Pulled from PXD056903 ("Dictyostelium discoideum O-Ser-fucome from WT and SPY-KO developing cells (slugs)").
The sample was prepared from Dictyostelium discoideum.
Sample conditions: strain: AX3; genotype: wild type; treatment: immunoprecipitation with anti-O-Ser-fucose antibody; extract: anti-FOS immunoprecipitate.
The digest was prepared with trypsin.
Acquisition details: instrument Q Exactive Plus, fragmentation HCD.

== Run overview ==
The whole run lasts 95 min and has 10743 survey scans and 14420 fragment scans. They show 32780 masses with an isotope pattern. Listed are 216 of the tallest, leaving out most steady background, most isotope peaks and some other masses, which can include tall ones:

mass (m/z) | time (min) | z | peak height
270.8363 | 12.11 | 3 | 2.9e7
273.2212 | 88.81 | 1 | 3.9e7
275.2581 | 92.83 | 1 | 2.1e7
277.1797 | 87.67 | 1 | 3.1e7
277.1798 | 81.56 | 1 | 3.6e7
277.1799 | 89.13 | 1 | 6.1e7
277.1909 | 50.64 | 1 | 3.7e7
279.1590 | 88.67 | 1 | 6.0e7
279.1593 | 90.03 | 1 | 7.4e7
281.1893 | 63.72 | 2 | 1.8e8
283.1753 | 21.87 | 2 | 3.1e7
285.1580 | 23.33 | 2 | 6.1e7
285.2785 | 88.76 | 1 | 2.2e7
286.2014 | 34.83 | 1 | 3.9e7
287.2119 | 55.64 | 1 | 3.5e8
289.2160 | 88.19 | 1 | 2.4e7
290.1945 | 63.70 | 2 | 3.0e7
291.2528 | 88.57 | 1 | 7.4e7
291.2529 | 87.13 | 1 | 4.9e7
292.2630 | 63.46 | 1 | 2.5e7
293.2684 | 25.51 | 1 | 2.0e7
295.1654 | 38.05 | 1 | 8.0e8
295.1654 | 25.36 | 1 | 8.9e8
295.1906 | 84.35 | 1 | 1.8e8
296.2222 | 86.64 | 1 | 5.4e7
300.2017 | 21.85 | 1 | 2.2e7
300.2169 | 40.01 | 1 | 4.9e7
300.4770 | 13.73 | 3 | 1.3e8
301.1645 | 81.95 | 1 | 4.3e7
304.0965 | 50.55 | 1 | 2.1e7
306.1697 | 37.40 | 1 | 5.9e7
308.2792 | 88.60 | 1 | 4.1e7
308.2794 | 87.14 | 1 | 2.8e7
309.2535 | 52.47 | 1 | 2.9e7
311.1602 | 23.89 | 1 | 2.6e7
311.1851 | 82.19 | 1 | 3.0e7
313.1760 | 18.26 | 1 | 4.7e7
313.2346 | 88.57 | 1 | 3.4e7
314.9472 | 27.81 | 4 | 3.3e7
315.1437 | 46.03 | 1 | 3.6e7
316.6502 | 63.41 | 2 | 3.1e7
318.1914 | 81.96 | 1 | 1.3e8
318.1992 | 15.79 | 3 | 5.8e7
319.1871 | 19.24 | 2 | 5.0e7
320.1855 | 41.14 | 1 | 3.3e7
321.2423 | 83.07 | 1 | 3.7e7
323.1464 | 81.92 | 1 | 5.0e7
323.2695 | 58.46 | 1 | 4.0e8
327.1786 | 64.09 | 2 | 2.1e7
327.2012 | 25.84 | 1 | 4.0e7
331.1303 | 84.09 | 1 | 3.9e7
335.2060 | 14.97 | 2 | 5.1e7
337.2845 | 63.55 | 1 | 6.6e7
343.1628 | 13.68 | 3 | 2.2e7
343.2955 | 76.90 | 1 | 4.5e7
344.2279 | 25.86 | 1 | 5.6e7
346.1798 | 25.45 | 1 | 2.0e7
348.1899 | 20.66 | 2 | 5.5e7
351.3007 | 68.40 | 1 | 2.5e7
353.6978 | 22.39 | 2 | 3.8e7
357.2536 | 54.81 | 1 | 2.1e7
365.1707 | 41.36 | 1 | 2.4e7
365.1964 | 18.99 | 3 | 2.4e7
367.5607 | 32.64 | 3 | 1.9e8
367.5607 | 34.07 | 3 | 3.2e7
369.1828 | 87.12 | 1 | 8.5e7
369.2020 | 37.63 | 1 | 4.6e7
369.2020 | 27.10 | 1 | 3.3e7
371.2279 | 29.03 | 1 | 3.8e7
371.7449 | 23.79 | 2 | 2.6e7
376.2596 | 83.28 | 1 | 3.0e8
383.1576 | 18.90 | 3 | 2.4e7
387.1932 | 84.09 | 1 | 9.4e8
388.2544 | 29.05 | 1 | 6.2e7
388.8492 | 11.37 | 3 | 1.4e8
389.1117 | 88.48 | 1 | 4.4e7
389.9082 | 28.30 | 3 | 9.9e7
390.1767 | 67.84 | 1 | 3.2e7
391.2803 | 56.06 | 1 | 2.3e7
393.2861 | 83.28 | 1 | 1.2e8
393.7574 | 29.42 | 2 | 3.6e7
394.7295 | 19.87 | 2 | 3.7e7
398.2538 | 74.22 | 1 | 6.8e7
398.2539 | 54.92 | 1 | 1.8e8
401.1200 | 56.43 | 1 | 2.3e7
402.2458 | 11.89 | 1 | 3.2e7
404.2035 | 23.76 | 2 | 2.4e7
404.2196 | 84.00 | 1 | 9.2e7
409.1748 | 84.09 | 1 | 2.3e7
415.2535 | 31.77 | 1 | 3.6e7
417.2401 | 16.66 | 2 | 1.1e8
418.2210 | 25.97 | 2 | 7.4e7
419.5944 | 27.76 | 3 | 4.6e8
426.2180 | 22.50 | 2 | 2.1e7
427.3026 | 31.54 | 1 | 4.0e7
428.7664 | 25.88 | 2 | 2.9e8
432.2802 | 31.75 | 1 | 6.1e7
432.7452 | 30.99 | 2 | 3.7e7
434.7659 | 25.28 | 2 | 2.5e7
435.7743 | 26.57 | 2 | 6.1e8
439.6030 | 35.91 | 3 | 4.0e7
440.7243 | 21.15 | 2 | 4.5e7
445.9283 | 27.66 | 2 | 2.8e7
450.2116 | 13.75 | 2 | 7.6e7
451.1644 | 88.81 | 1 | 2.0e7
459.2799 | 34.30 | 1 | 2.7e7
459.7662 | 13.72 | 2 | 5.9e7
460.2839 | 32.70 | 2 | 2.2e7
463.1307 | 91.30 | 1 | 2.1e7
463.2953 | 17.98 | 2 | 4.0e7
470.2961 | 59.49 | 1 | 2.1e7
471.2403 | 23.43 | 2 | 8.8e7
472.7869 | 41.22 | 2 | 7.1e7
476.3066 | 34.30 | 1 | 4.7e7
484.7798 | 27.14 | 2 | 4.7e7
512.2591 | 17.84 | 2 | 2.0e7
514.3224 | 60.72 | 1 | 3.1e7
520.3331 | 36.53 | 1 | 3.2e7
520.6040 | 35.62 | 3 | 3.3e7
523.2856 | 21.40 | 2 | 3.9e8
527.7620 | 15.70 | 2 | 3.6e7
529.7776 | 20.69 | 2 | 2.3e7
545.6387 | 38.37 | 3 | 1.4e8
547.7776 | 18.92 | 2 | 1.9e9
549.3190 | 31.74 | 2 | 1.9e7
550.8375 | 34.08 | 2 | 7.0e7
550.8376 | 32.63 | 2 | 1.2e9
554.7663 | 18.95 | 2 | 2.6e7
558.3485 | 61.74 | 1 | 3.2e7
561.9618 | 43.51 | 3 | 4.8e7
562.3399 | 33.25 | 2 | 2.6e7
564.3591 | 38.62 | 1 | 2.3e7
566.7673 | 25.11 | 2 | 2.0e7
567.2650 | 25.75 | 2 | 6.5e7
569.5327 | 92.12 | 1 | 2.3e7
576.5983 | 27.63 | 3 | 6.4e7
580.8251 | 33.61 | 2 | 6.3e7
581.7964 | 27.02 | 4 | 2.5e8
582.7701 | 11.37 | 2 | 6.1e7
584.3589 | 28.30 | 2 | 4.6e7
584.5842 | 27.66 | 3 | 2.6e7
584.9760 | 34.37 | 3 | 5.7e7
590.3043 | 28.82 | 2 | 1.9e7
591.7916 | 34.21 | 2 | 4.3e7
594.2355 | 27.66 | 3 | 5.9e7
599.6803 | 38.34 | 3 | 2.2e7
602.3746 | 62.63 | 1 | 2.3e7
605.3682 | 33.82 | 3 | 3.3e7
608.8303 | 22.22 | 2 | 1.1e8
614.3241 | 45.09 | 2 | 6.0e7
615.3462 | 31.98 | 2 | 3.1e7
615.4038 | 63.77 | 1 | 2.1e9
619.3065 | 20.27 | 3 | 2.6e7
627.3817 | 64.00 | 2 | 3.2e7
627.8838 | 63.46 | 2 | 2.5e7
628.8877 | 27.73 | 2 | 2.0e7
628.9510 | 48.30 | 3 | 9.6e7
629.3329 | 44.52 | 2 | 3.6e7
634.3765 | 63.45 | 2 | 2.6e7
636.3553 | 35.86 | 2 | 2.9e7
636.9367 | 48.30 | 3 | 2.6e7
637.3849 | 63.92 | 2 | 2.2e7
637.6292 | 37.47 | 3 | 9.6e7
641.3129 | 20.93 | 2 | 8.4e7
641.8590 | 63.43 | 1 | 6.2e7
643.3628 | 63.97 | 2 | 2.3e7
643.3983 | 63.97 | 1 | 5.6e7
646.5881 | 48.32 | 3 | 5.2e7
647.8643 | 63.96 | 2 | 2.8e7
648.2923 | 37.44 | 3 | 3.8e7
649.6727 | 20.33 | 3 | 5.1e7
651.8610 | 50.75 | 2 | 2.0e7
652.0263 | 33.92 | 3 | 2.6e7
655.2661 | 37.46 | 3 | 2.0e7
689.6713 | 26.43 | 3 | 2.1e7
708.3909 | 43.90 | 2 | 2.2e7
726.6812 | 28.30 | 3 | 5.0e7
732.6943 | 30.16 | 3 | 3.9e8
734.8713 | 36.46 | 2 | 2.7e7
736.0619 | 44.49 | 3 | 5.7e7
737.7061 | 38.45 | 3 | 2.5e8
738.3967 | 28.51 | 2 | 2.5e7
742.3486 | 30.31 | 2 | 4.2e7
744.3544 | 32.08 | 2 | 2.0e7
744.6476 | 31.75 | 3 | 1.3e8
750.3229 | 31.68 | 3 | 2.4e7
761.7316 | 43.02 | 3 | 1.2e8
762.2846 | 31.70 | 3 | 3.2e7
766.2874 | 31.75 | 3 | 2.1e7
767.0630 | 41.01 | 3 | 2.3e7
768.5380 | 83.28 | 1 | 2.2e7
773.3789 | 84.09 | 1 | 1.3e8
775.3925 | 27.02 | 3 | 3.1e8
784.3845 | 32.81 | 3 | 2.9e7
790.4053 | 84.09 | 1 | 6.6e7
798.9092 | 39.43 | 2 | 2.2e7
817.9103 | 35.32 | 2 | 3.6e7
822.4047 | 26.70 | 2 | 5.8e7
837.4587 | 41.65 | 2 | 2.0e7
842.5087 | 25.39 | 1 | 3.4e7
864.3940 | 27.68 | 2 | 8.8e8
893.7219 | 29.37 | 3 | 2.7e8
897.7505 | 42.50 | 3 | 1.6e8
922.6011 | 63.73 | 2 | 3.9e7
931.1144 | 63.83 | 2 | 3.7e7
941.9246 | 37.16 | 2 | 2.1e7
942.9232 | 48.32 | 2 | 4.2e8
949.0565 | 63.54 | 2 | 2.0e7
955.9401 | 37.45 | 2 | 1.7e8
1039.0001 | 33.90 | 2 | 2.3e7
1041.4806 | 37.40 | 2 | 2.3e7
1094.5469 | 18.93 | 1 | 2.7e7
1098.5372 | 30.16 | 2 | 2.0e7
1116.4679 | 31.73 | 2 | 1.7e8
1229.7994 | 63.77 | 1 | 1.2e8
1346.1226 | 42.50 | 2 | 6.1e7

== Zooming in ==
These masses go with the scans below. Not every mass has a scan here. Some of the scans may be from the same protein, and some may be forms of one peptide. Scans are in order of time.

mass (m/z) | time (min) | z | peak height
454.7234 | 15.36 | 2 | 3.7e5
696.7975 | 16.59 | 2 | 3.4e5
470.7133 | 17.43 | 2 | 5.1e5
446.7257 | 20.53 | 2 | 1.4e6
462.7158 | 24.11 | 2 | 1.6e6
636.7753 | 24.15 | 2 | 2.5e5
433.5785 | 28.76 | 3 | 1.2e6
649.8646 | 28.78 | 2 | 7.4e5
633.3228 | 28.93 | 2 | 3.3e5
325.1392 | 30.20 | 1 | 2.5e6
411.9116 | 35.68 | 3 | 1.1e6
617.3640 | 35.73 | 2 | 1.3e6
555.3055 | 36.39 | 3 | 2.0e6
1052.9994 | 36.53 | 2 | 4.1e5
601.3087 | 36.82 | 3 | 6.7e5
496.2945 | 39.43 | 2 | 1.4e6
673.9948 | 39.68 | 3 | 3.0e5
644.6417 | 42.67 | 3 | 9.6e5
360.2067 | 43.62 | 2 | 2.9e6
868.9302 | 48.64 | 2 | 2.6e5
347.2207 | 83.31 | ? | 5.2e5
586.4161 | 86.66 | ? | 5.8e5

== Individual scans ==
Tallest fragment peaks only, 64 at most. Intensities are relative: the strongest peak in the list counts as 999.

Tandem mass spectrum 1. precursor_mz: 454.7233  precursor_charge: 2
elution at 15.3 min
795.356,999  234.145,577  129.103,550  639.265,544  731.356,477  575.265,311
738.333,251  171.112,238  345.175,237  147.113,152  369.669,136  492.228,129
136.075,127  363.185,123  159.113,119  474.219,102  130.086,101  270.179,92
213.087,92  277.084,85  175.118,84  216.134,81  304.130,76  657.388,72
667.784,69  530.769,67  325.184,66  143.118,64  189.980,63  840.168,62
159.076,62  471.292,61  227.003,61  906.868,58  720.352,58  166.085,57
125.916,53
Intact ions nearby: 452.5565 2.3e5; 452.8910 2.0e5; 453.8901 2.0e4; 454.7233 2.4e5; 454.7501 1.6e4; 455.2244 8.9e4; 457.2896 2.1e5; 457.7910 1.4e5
Top candidate: LGVM[+15.9949]EESK (high)
Source protein: Small ribosomal subunit protein uS4 (rps9, P14132)
Identified fragments: 129.103 y(1)-18; 130.086 y(1)-17; 143.118 a(2); 147.113 y(1); 171.112 b(2); 216.134 y(2)-18; 234.145 y(2); 270.179 b(3); 277.084 M[+15.9949]E internal; 304.130 GVM[+15.9949] internal; 345.175 y(3)-18; 363.185 y(3); 369.669 y(6)^2; 474.219 y(4)-18; 492.228 y(4); 575.265 y(5)-64; 639.265 y(5); 731.356 y(7)-64; 738.333 y(6); 795.356 y(7)

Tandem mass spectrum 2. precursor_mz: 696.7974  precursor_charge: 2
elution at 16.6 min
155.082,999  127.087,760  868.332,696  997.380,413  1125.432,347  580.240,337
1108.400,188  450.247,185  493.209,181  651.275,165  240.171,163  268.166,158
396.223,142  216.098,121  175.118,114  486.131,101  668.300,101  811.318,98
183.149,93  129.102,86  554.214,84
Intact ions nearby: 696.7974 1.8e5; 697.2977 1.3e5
Top candidate: GPIQEGC[+57.0215]ASGC[+57.0215]EK (high)
Source protein: Probable cytochrome b-c1 complex subunit 6 (uqcrh, Q1ZXP3)
Identified fragments: 127.087 a(2); 129.102 y(1)-18; 155.082 b(2); 216.098 ASG internal; 240.171 a(3); 268.166 b(3); 396.223 b(4); 493.209 y(4); 554.214 y(10)-18^2; 580.240 y(5); 651.275 y(6); 811.318 y(7); 868.332 y(8); 997.380 y(9); 1108.400 y(10)-17; 1125.432 y(10)

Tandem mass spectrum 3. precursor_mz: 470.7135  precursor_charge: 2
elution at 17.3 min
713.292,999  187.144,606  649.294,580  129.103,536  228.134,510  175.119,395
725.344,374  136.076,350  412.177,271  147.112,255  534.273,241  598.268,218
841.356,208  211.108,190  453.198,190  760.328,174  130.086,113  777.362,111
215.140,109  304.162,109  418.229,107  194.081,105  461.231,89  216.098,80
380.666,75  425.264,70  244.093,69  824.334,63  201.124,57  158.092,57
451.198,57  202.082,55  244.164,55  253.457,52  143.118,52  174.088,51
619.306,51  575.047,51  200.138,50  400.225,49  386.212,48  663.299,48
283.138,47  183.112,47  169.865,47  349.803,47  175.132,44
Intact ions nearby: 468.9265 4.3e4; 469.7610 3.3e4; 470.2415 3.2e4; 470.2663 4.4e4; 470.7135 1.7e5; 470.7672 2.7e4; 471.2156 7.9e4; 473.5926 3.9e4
Top candidate: VQDFM[+15.9949]ER (high)
Source protein: Small ribosomal subunit protein uS4 (rps9, P14132)
Identified fragments: 158.092 y(1)-17; 175.119 y(1); 200.138 a(2); 211.108 b(2)-17; 228.134 b(2); 304.162 y(2); 412.177 y(6)-18^2; 451.198 y(3); 598.268 y(4); 649.294 y(5)-64; 713.292 y(5); 824.334 y(6)-17; 841.356 y(6)

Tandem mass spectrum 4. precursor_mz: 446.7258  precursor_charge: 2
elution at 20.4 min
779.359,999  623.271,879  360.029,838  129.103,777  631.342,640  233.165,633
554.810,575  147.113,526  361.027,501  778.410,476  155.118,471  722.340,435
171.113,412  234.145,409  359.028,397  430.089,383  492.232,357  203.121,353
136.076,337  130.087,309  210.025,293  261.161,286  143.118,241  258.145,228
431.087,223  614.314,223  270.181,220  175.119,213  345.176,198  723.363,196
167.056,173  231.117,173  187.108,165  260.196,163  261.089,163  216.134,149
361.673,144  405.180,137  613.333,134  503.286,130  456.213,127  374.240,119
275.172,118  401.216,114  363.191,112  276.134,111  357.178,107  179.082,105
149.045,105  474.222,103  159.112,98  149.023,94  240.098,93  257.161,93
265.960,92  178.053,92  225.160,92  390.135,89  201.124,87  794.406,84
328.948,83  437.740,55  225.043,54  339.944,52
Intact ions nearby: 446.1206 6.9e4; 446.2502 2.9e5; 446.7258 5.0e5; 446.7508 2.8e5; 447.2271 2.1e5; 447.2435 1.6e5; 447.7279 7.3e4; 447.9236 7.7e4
Against scan 1, this peptide measures about 16.00 Da lighter. Recurring here: that scan's b(2), b(3), y(1), y(2), y(3) and y(4). Moved by the same mass, divided by the ion's charge: that scan's y(5) to 623.271, y(6) to 722.340, y(6)^2 to 361.673, y(7) to 779.359.
Top candidate: LGVMEESK (high)
Source protein: Small ribosomal subunit protein uS4 (rps9, P14132)
Identified fragments: 129.103 y(1)-18; 130.087 y(1)-17; 143.118 a(2); 147.113 y(1); 171.113 b(2); 216.134 y(2)-18; 234.145 y(2); 270.181 b(3); 345.176 y(3)-18; 361.673 y(6)^2; 363.191 y(3); 390.135 MEE internal; 474.222 y(4)-18; 492.232 y(4); 623.271 y(5); 722.340 y(6); 779.359 y(7)

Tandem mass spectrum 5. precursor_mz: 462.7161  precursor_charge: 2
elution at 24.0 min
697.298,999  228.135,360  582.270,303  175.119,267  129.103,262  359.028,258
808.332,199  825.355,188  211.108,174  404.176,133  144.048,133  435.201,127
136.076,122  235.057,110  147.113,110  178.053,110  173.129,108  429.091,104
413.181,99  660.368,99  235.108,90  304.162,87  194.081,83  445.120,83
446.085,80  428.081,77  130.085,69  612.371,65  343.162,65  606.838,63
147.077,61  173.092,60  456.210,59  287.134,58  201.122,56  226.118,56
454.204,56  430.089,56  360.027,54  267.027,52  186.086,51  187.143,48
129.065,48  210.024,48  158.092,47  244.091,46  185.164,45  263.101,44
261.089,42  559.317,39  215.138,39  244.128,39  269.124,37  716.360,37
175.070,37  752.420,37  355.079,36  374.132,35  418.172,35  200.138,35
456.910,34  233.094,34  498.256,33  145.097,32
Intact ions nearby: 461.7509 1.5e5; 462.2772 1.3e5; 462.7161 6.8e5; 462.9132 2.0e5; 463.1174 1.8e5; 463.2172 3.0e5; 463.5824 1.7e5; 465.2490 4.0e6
Against scan 3, this peptide measures about 15.99 Da lighter. Recurring here: that scan's b(2), y(1) and y(2). Moved by the same mass: scan 3's y(3) to 435.201, y(4) to 582.270, y(5) to 697.298, y(6) to 825.355.
Top candidate: VQDFMER (high)
Source protein: Small ribosomal subunit protein uS4 (rps9, P14132)
Identified fragments: 158.092 y(1)-17; 175.119 y(1); 200.138 a(2); 211.108 b(2)-17; 228.135 b(2); 233.094 ME-28 internal; 235.108 DF-28 internal; 244.091 QD internal; 261.089 ME internal; 263.101 DF internal; 287.134 y(2)-17; 304.162 y(2); 343.162 b(3); 404.176 y(6)-18^2; 413.181 y(6)^2; 418.172 y(3)-17; 435.201 y(3); 454.204 prec-17^2; 582.270 y(4); 697.298 y(5); 808.332 y(6)-17; 825.355 y(6)

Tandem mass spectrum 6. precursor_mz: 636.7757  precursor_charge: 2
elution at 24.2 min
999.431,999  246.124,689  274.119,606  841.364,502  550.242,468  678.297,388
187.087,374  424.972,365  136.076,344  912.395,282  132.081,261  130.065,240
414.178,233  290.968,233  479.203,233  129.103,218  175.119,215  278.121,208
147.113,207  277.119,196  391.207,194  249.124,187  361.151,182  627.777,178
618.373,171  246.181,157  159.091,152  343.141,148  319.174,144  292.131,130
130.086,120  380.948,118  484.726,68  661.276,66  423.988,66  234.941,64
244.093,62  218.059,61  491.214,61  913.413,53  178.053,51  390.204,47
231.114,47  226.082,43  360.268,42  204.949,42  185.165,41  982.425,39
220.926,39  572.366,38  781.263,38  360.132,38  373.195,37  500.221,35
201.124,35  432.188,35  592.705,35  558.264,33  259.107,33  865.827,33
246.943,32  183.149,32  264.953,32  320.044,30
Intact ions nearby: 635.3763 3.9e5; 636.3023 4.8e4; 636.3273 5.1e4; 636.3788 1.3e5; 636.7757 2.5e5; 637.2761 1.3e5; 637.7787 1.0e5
Top candidate: SWSAYQAC[+57.0215]SGR (high)
Source protein: Probable cytochrome b-c1 complex subunit 6 (uqcrh, Q1ZXP3)
Identified fragments: 136.076 immonium Y; 159.091 immonium W; 175.119 y(1); 246.124 a(2); 274.119 b(2); 292.131 YQ internal; 319.174 y(3); 343.141 b(3)-18; 360.132 QAC[+57.0215] internal; 361.151 b(3); 414.178 b(4)-18; 432.188 b(4); 479.203 y(4); 491.214 y(9)-18^2; 500.221 y(9)^2; 550.242 y(5); 627.777 prec-18^2; 661.276 y(6)-17; 678.297 y(6); 841.364 y(7); 912.395 y(8); 999.431 y(9)

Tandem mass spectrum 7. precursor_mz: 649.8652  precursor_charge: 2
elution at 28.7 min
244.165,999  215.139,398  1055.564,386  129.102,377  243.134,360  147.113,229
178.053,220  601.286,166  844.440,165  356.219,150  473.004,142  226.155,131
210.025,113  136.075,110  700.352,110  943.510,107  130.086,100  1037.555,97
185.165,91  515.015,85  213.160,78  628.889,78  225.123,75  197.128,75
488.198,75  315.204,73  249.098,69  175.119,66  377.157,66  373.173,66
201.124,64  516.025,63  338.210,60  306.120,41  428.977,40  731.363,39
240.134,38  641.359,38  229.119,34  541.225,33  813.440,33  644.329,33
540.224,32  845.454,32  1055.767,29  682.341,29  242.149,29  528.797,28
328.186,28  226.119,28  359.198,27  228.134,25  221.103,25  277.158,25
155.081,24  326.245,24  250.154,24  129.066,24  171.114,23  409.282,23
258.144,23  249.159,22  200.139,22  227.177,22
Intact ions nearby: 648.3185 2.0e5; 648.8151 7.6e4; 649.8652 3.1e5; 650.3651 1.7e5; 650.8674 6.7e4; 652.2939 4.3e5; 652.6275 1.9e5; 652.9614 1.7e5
Top candidate: ELLVLDEKDPK (high)
Source protein: Small ribosomal subunit protein uS4 (rps9, P14132)
Identified fragments: 129.102 y(1)-18; 130.086 y(1)-17; 147.113 y(1); 185.165 LV-28 internal; 201.124 LD-28 internal; 213.160 LV internal; 215.139 a(2); 225.123 b(2)-18; 226.155 y(2)-18; 227.177 LL internal; 229.119 LD internal; 240.134 EK-18 internal; 243.134 b(2); 244.165 y(2); 258.144 EK internal; 326.245 LLV internal; 328.186 VLD internal; 338.210 b(3)-18; 356.219 b(3); 373.173 DEK internal; 488.198 DEKD internal; 528.797 y(9)^2; 731.363 y(6); 844.440 y(7); 943.510 y(8); 1037.555 b(9)-18; 1055.564 b(9)

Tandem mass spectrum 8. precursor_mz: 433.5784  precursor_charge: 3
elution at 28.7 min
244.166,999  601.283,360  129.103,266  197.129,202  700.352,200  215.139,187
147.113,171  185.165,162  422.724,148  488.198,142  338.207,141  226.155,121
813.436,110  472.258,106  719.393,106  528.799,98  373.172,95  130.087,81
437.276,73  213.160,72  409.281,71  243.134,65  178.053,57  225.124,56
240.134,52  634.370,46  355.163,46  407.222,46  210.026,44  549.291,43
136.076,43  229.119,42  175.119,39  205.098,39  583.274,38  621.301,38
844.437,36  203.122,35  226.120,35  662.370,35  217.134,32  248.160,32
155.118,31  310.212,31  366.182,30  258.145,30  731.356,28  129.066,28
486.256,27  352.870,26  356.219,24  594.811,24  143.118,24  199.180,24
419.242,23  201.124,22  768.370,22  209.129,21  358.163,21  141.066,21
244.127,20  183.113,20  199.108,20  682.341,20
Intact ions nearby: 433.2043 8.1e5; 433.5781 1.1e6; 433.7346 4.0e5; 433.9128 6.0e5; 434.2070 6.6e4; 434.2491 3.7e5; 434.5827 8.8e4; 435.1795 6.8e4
Same neutral mass as scan 7, in a different charge state and at about the same time. The peaks in common include that scan's b(2), b(3), y(1), y(2), y(6), y(7) and y(9)^2.
Top candidate: ELLVLDEKDPK (high)
Source protein: Small ribosomal subunit protein uS4 (rps9, P14132)
Identified fragments: 129.103 y(1)-18; 130.087 y(1)-17; 147.113 y(1); 185.165 LV-28 internal; 201.124 LD-28 internal; 213.160 LV internal; 215.139 a(2); 225.124 b(2)-18; 226.155 y(2)-18; 229.119 LD internal; 240.134 EK-18 internal; 243.134 b(2); 244.127 KD internal; 244.166 y(2); 258.145 EK internal; 338.207 b(3)-18; 352.870 y(9)^3; 355.163 DEK-18 internal; 356.219 b(3); 358.163 LDE internal; 366.182 y(6)^2; 373.172 DEK internal; 422.724 y(7)^2; 437.276 b(4)-18; 472.258 y(8)^2; 486.256 LDEK internal; 488.198 DEKD internal; 528.799 y(9)^2; 731.356 y(6); 844.437 y(7)

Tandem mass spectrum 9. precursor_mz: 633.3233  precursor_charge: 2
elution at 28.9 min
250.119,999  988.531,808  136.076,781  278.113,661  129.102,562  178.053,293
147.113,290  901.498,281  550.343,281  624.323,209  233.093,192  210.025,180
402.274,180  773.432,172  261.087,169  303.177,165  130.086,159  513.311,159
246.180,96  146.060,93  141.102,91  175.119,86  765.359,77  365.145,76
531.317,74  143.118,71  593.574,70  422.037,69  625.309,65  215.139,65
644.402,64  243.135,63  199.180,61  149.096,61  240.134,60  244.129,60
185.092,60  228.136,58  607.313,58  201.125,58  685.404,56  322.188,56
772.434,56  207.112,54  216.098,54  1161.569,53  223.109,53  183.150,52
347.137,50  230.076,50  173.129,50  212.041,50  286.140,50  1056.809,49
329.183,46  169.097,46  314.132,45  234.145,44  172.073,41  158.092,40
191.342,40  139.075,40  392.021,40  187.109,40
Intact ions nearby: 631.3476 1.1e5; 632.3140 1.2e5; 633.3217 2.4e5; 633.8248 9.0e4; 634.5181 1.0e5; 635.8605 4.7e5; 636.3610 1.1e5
Top candidate: NYSGAEIEGVVK (high)
Source protein: Vesicle-fusing ATPase (nsfA, Q75JI3)
Identified fragments: 129.102 y(1)-18; 130.086 y(1)-17; 136.076 immonium Y; 147.113 y(1); 215.139 EI-28 internal; 216.098 SGA internal; 243.135 EI internal; 246.180 y(2); 250.119 a(2); 261.087 b(2)-17; 278.113 b(2); 286.140 EGV internal; 347.137 b(3)-18; 365.145 b(3); 402.274 y(4); 531.317 y(5); 624.323 prec-18^2; 644.402 y(6); 773.432 y(7); 901.498 y(9); 988.531 y(10)

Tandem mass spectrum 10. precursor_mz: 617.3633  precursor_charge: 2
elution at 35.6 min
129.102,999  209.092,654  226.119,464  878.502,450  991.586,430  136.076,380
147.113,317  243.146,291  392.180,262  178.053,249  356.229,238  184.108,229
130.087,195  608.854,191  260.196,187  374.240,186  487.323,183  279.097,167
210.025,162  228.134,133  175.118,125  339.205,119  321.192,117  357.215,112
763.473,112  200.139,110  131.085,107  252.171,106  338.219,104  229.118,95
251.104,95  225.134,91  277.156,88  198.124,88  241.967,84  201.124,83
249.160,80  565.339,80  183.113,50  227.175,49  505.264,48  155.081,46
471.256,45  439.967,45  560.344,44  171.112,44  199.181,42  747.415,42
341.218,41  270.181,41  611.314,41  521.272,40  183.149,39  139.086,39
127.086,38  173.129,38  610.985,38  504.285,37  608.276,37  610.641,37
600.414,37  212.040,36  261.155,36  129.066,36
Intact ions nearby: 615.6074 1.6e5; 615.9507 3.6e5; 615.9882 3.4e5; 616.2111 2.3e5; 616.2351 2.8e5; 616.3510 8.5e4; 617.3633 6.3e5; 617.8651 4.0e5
Top candidate: NKLDYILNLK (high)
Source protein: Small ribosomal subunit protein uS4 (rps9, P14132)
Identified fragments: 129.102 y(1)-18; 130.087 y(1)-17; 136.076 immonium Y; 147.113 y(1); 199.181 IL-28 internal; 200.139 LN-28 internal; 201.124 LD-28 internal; 225.134 b(2)-18; 226.119 b(2)-17; 227.175 IL internal; 228.134 LN internal; 229.118 LD internal; 243.146 b(2); 249.160 YI-28 internal; 251.104 DY-28 internal; 260.196 y(2); 277.156 YI internal; 279.097 DY internal; 338.219 b(3)-18; 339.205 b(3)-17; 341.218 ILN internal; 356.229 b(3); 357.215 y(3)-17; 374.240 y(3); 392.180 LDY internal; 471.256 b(4); 487.323 y(4); 504.285 YILN internal; 505.264 LDYI internal; 560.344 y(9)^2; 600.414 y(5); 608.854 prec-17^2; 747.415 b(6); 763.473 y(6); 878.502 y(7); 991.586 y(8)

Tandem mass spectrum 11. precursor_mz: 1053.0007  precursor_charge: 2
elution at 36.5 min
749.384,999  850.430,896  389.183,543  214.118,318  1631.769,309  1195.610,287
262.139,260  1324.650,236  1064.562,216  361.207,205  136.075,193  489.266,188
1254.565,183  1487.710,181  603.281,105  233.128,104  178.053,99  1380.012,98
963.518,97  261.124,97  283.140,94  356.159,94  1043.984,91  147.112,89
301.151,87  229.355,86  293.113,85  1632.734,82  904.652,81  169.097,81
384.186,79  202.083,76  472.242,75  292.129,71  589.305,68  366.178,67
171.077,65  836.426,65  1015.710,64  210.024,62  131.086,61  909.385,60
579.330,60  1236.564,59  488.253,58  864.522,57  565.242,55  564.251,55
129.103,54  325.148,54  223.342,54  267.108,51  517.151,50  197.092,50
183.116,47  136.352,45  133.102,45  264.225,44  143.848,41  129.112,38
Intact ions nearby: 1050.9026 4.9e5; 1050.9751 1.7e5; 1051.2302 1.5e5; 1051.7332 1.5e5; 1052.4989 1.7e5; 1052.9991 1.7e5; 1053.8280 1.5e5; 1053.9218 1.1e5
Top candidate: VNSTAGSYEMTITPYQVDK at M+1 (high)
Source protein: Calcium-dependent cell adhesion molecule 1 (cadA, P54657)
Identified fragments: 129.103 y(1)-18; 136.075 immonium Y; 147.112 y(1); 197.092 b(2)-17; 202.083 NS internal; 214.118 b(2); 233.128 PY-28 internal; 261.124 PY internal; 262.139 y(2); 283.140 b(3)-18; 292.129 YQ internal; 293.113 YE internal; 301.151 b(3); 361.207 y(3); 384.186 b(4)-18; 389.183 PYQ internal; 472.242 y(4)-17; 488.253 PYQV internal; 489.266 y(4); 589.305 y(10)-18^2; 603.281 PYQVD internal; 749.384 y(6); 850.430 y(7); 909.385 b(9); 963.518 y(8); 1043.984 prec-17^2; 1064.562 y(9); 1195.610 y(10); 1236.564 b(12)-18; 1254.565 b(12); 1324.650 y(11); 1487.710 y(12); 1631.769 y(14)

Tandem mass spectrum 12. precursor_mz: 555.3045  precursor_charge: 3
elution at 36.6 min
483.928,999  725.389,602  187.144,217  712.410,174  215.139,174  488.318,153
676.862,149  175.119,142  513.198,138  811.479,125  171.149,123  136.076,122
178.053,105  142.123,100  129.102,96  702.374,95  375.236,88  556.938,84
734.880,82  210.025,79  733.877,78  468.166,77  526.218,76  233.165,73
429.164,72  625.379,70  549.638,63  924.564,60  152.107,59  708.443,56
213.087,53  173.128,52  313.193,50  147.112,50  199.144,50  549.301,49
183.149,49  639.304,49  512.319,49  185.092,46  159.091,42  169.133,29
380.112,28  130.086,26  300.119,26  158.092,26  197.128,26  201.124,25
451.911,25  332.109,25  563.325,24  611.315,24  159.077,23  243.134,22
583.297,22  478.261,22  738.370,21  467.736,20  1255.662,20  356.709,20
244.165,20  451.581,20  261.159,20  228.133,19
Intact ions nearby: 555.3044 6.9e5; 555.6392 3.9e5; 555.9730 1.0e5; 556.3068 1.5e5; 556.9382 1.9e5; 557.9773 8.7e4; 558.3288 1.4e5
Top candidate: LTPPDSEIVSHLTVR (high)
Source protein: Calcium-dependent cell adhesion molecule 1 (cadA, P54657)
Identified fragments: 158.092 y(1)-17; 175.119 y(1); 187.144 a(2); 197.128 b(2)-18; 215.139 b(2); 300.119 PDS internal; 313.193 y(5)^2; 332.109 DSE internal; 356.709 y(6)^2; 375.236 y(3); 429.164 PDSE internal; 483.928 y(13)^3; 488.318 y(4); 526.218 PPDSE internal; 549.301 prec-18^3; 549.638 prec-18^3 iso1; 625.379 y(5); 676.862 y(12)^2; 712.410 y(6); 725.389 y(13)^2; 811.479 y(7); 924.564 y(8); 1255.662 y(11)

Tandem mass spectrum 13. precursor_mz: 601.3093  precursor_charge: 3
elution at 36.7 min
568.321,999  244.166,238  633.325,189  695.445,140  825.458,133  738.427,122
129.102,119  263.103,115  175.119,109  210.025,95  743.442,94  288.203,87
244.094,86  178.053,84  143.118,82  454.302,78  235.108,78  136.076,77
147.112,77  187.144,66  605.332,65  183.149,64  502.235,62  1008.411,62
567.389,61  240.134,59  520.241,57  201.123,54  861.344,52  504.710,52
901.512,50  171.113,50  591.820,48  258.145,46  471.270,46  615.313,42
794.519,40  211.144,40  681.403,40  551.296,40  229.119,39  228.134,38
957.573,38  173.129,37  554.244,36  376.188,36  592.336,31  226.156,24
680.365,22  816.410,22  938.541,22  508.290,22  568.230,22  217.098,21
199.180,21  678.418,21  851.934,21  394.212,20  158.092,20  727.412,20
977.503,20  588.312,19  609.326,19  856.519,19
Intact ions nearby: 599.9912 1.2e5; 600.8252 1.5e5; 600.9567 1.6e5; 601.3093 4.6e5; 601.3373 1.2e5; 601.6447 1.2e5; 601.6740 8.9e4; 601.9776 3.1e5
Top candidate: VAC[+57.0215]KDGDDFVQLPIPK (high)
Source protein: Calcium-dependent cell adhesion molecule 1 (cadA, P54657)
Identified fragments: 129.102 y(1)-18; 143.118 a(2); 147.112 y(1); 171.113 b(2); 226.156 y(2)-18; 244.166 y(2); 454.302 y(4); 504.710 b(9)^2; 554.244 b(10)^2; 567.389 y(5); 678.418 y(6)-17; 695.445 y(6); 794.519 y(7); 816.410 y(14)^2; 851.934 y(15)^2; 861.344 b(8); 1008.411 b(9)

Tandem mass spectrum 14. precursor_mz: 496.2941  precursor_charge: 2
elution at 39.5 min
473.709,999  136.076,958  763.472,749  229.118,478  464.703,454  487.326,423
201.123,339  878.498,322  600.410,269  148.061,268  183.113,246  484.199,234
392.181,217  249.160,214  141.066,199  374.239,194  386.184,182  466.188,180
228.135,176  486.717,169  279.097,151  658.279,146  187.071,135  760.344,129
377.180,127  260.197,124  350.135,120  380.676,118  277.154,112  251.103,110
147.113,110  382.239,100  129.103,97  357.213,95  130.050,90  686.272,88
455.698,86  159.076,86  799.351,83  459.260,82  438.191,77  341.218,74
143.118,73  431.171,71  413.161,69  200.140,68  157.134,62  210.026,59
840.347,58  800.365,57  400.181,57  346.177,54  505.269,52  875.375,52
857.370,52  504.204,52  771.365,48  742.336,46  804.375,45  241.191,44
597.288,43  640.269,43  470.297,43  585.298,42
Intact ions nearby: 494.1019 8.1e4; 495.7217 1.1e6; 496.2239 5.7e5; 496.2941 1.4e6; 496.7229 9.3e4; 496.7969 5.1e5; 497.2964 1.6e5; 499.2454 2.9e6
Compared with scan 10, the neutral mass is about 242.14 Da lighter. The peaks in common include scan 10's y(1), y(2), y(3), y(4), y(5), y(6) and y(7). Shifted by that mass: scan 10's b(4) to 229.118 (b(2) here), b(6) to 505.269 (b(4) here).
Top candidate: LDYILNLK (high)
Source protein: Small ribosomal subunit protein uS4 (rps9, P14132)
Identified fragments: 129.103 y(1)-18; 136.076 immonium Y; 147.113 y(1); 200.140 LN-28 internal; 201.123 a(2); 228.135 LN internal; 229.118 b(2); 249.160 YI-28 internal; 251.103 DY-28 internal; 260.197 y(2); 277.154 YI internal; 279.097 DY internal; 341.218 ILN internal; 357.213 y(3)-17; 374.239 y(3); 382.239 y(6)^2; 392.181 b(3); 470.297 y(4)-17; 487.326 y(4); 505.269 b(4); 600.410 y(5); 763.472 y(6); 878.498 y(7)

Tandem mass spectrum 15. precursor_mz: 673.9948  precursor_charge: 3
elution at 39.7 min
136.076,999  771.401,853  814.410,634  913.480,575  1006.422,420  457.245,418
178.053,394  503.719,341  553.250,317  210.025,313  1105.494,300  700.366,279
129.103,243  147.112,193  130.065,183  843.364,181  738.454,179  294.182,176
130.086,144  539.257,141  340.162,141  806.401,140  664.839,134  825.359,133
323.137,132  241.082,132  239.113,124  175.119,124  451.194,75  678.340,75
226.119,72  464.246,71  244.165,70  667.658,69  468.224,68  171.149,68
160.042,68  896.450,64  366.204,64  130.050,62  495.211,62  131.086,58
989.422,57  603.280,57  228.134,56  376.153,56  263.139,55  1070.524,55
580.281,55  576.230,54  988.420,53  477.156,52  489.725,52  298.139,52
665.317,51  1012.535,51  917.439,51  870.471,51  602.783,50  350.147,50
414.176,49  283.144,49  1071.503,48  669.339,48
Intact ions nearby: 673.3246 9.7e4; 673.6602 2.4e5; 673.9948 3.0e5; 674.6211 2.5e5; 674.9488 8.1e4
Top candidate: QTHTPYDYVVNGSVYFK at M+2 (high)
Source protein: Calcium-dependent cell adhesion molecule 1 (cadA, P54657)
Identified fragments: 129.103 y(1)-18; 130.086 y(1)-17; 136.076 immonium Y; 147.112 y(1); 239.113 TH internal; 263.139 YV internal; 283.144 b(5)^2; 294.182 y(2); 340.162 THT internal; 350.147 b(3)-17; 376.153 PYD internal; 451.194 b(4)-17; 457.245 y(3); 468.224 b(4); 495.211 b(8)-17^2; 503.719 b(8)^2; 553.250 b(9)^2; 602.783 b(10)^2; 603.280 b(10)^2 iso1; 667.658 prec-17^3; 700.366 y(6); 814.410 y(7); 825.359 b(7)-18; 843.364 b(7); 896.450 y(8)-17; 913.480 y(8); 988.420 b(8)-18; 989.422 b(8)-18 iso1; 1006.422 b(8); 1012.535 y(9); 1105.494 b(9)

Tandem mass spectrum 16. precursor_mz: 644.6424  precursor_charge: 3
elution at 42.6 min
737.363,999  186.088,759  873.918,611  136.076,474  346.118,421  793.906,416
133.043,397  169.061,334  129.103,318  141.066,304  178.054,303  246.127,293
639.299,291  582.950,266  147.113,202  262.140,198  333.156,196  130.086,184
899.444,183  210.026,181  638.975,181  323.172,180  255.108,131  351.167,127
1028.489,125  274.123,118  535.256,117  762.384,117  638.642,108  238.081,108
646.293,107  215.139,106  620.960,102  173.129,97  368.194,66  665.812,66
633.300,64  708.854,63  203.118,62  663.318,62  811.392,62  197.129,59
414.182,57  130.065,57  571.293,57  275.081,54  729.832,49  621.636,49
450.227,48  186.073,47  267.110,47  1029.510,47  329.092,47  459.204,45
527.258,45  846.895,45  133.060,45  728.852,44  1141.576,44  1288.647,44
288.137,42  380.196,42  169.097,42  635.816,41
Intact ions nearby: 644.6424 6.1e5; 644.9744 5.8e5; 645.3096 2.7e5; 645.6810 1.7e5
Top candidate: ANC[+57.0215]LGQFLEHVQC[+57.0215]IDK (high)
Source protein: Probable cytochrome b-c1 complex subunit 6 (uqcrh, Q1ZXP3)
Identified fragments: 129.103 y(1)-18; 130.086 y(1)-17; 133.043 immonium C(cam); 147.113 y(1); 169.061 b(2)-17; 186.088 b(2); 246.127 C[+57.0215]L-28 internal; 262.140 y(2); 267.110 EH internal; 274.123 C[+57.0215]L internal; 275.081 NC[+57.0215] internal; 329.092 b(3)-17; 333.156 GQF internal; 346.118 b(3); 380.196 LEH internal; 450.227 y(7)^2; 459.204 b(4); 535.256 y(4); 571.293 y(9)^2; 582.950 y(14)^3; 635.816 y(10)-18^2; 638.642 prec-18^3; 638.975 prec-17^3; 646.293 y(5)-17; 663.318 y(5); 708.854 y(11)^2; 728.852 y(12)-17^2; 737.363 y(12)^2; 762.384 y(6); 793.906 y(13)^2; 873.918 y(14)^2; 899.444 y(7); 1028.489 y(8); 1141.576 y(9); 1288.647 y(10)

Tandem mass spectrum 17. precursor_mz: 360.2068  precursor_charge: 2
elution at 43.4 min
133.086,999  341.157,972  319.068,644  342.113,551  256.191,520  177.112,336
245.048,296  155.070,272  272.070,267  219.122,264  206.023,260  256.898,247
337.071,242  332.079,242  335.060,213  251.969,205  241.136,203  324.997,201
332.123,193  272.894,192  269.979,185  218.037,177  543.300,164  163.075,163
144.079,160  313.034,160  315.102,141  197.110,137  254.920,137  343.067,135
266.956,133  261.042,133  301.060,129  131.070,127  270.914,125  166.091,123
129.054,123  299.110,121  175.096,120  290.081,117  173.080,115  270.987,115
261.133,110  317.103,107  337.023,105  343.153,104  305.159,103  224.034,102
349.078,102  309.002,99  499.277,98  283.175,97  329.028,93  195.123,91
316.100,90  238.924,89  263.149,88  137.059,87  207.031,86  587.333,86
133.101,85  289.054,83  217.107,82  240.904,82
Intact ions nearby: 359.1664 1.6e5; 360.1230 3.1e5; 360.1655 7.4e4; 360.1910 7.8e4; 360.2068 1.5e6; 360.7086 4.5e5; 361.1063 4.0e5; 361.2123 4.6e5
Top candidate: none found

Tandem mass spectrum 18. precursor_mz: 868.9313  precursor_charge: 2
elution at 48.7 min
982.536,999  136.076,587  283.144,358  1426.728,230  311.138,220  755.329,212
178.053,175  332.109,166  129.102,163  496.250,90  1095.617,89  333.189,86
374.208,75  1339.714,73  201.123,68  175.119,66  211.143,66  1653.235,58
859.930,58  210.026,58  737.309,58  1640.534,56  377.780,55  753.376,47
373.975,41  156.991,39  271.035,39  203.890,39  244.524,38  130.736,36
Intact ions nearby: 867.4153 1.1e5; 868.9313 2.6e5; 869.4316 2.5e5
Top candidate: FYSEDIPLYLYTGR (high)
Source protein: Uncharacterized protein (DDB_G0291938, Q54DX0)
Identified fragments: 136.076 immonium Y; 175.119 y(1); 211.143 IP internal; 283.144 a(2); 311.138 b(2); 332.109 SED internal; 333.189 y(3); 374.208 PLY internal; 496.250 y(4); 737.309 b(6)-18; 755.329 b(6); 859.930 prec-18^2; 982.536 y(8); 1095.617 y(9); 1339.714 y(11); 1426.728 y(12)

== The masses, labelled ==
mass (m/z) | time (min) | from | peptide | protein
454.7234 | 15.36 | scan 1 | LGVM[+15.9949]EESK | rps9
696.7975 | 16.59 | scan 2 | GPIQEGC[+57.0215]ASGC[+57.0215]EK | uqcrh
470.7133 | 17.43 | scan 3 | VQDFM[+15.9949]ER | rps9
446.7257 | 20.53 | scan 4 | LGVMEESK | rps9
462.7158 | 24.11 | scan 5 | VQDFMER | rps9
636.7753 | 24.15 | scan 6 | SWSAYQAC[+57.0215]SGR | uqcrh
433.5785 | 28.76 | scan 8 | ELLVLDEKDPK | rps9
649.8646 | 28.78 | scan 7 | ELLVLDEKDPK | rps9
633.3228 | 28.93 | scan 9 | NYSGAEIEGVVK | nsfA
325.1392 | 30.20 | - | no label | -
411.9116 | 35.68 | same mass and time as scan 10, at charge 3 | NKLDYILNLK | rps9
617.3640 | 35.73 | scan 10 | NKLDYILNLK | rps9
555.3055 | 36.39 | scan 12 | LTPPDSEIVSHLTVR | cadA
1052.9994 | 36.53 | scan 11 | VNSTAGSYEMTITPYQVDK at M+1 | cadA
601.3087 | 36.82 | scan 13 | VAC[+57.0215]KDGDDFVQLPIPK | cadA
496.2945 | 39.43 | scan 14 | LDYILNLK | rps9
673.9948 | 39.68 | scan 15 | QTHTPYDYVVNGSVYFK at M+2 | cadA
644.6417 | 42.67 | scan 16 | ANC[+57.0215]LGQFLEHVQC[+57.0215]IDK | uqcrh
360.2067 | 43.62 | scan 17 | no label | -
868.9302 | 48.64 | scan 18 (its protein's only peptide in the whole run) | FYSEDIPLYLYTGR | Uncharacterized protein (Q54DX0) (rests on one peptide)
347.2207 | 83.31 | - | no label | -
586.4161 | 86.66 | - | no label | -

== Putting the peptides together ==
- Scans 1, 3, 4, 5, 7, 8, 10 and 14: 5 peptides of Small ribosomal subunit protein uS4 (rps9, P14132). These scans cover residues 55-65 and 80-104 of its 185 residues.
- Scans 2, 6 and 16: 3 peptides of Probable cytochrome b-c1 complex subunit 6 (uqcrh, Q1ZXP3). These scans cover residues 10-33 and 43-58 of its 69 residues.
- Scans 11, 12, 13 and 15: 4 peptides of Calcium-dependent cell adhesion molecule 1 (cadA, P54657). These scans cover residues 108-174 of its 213 residues.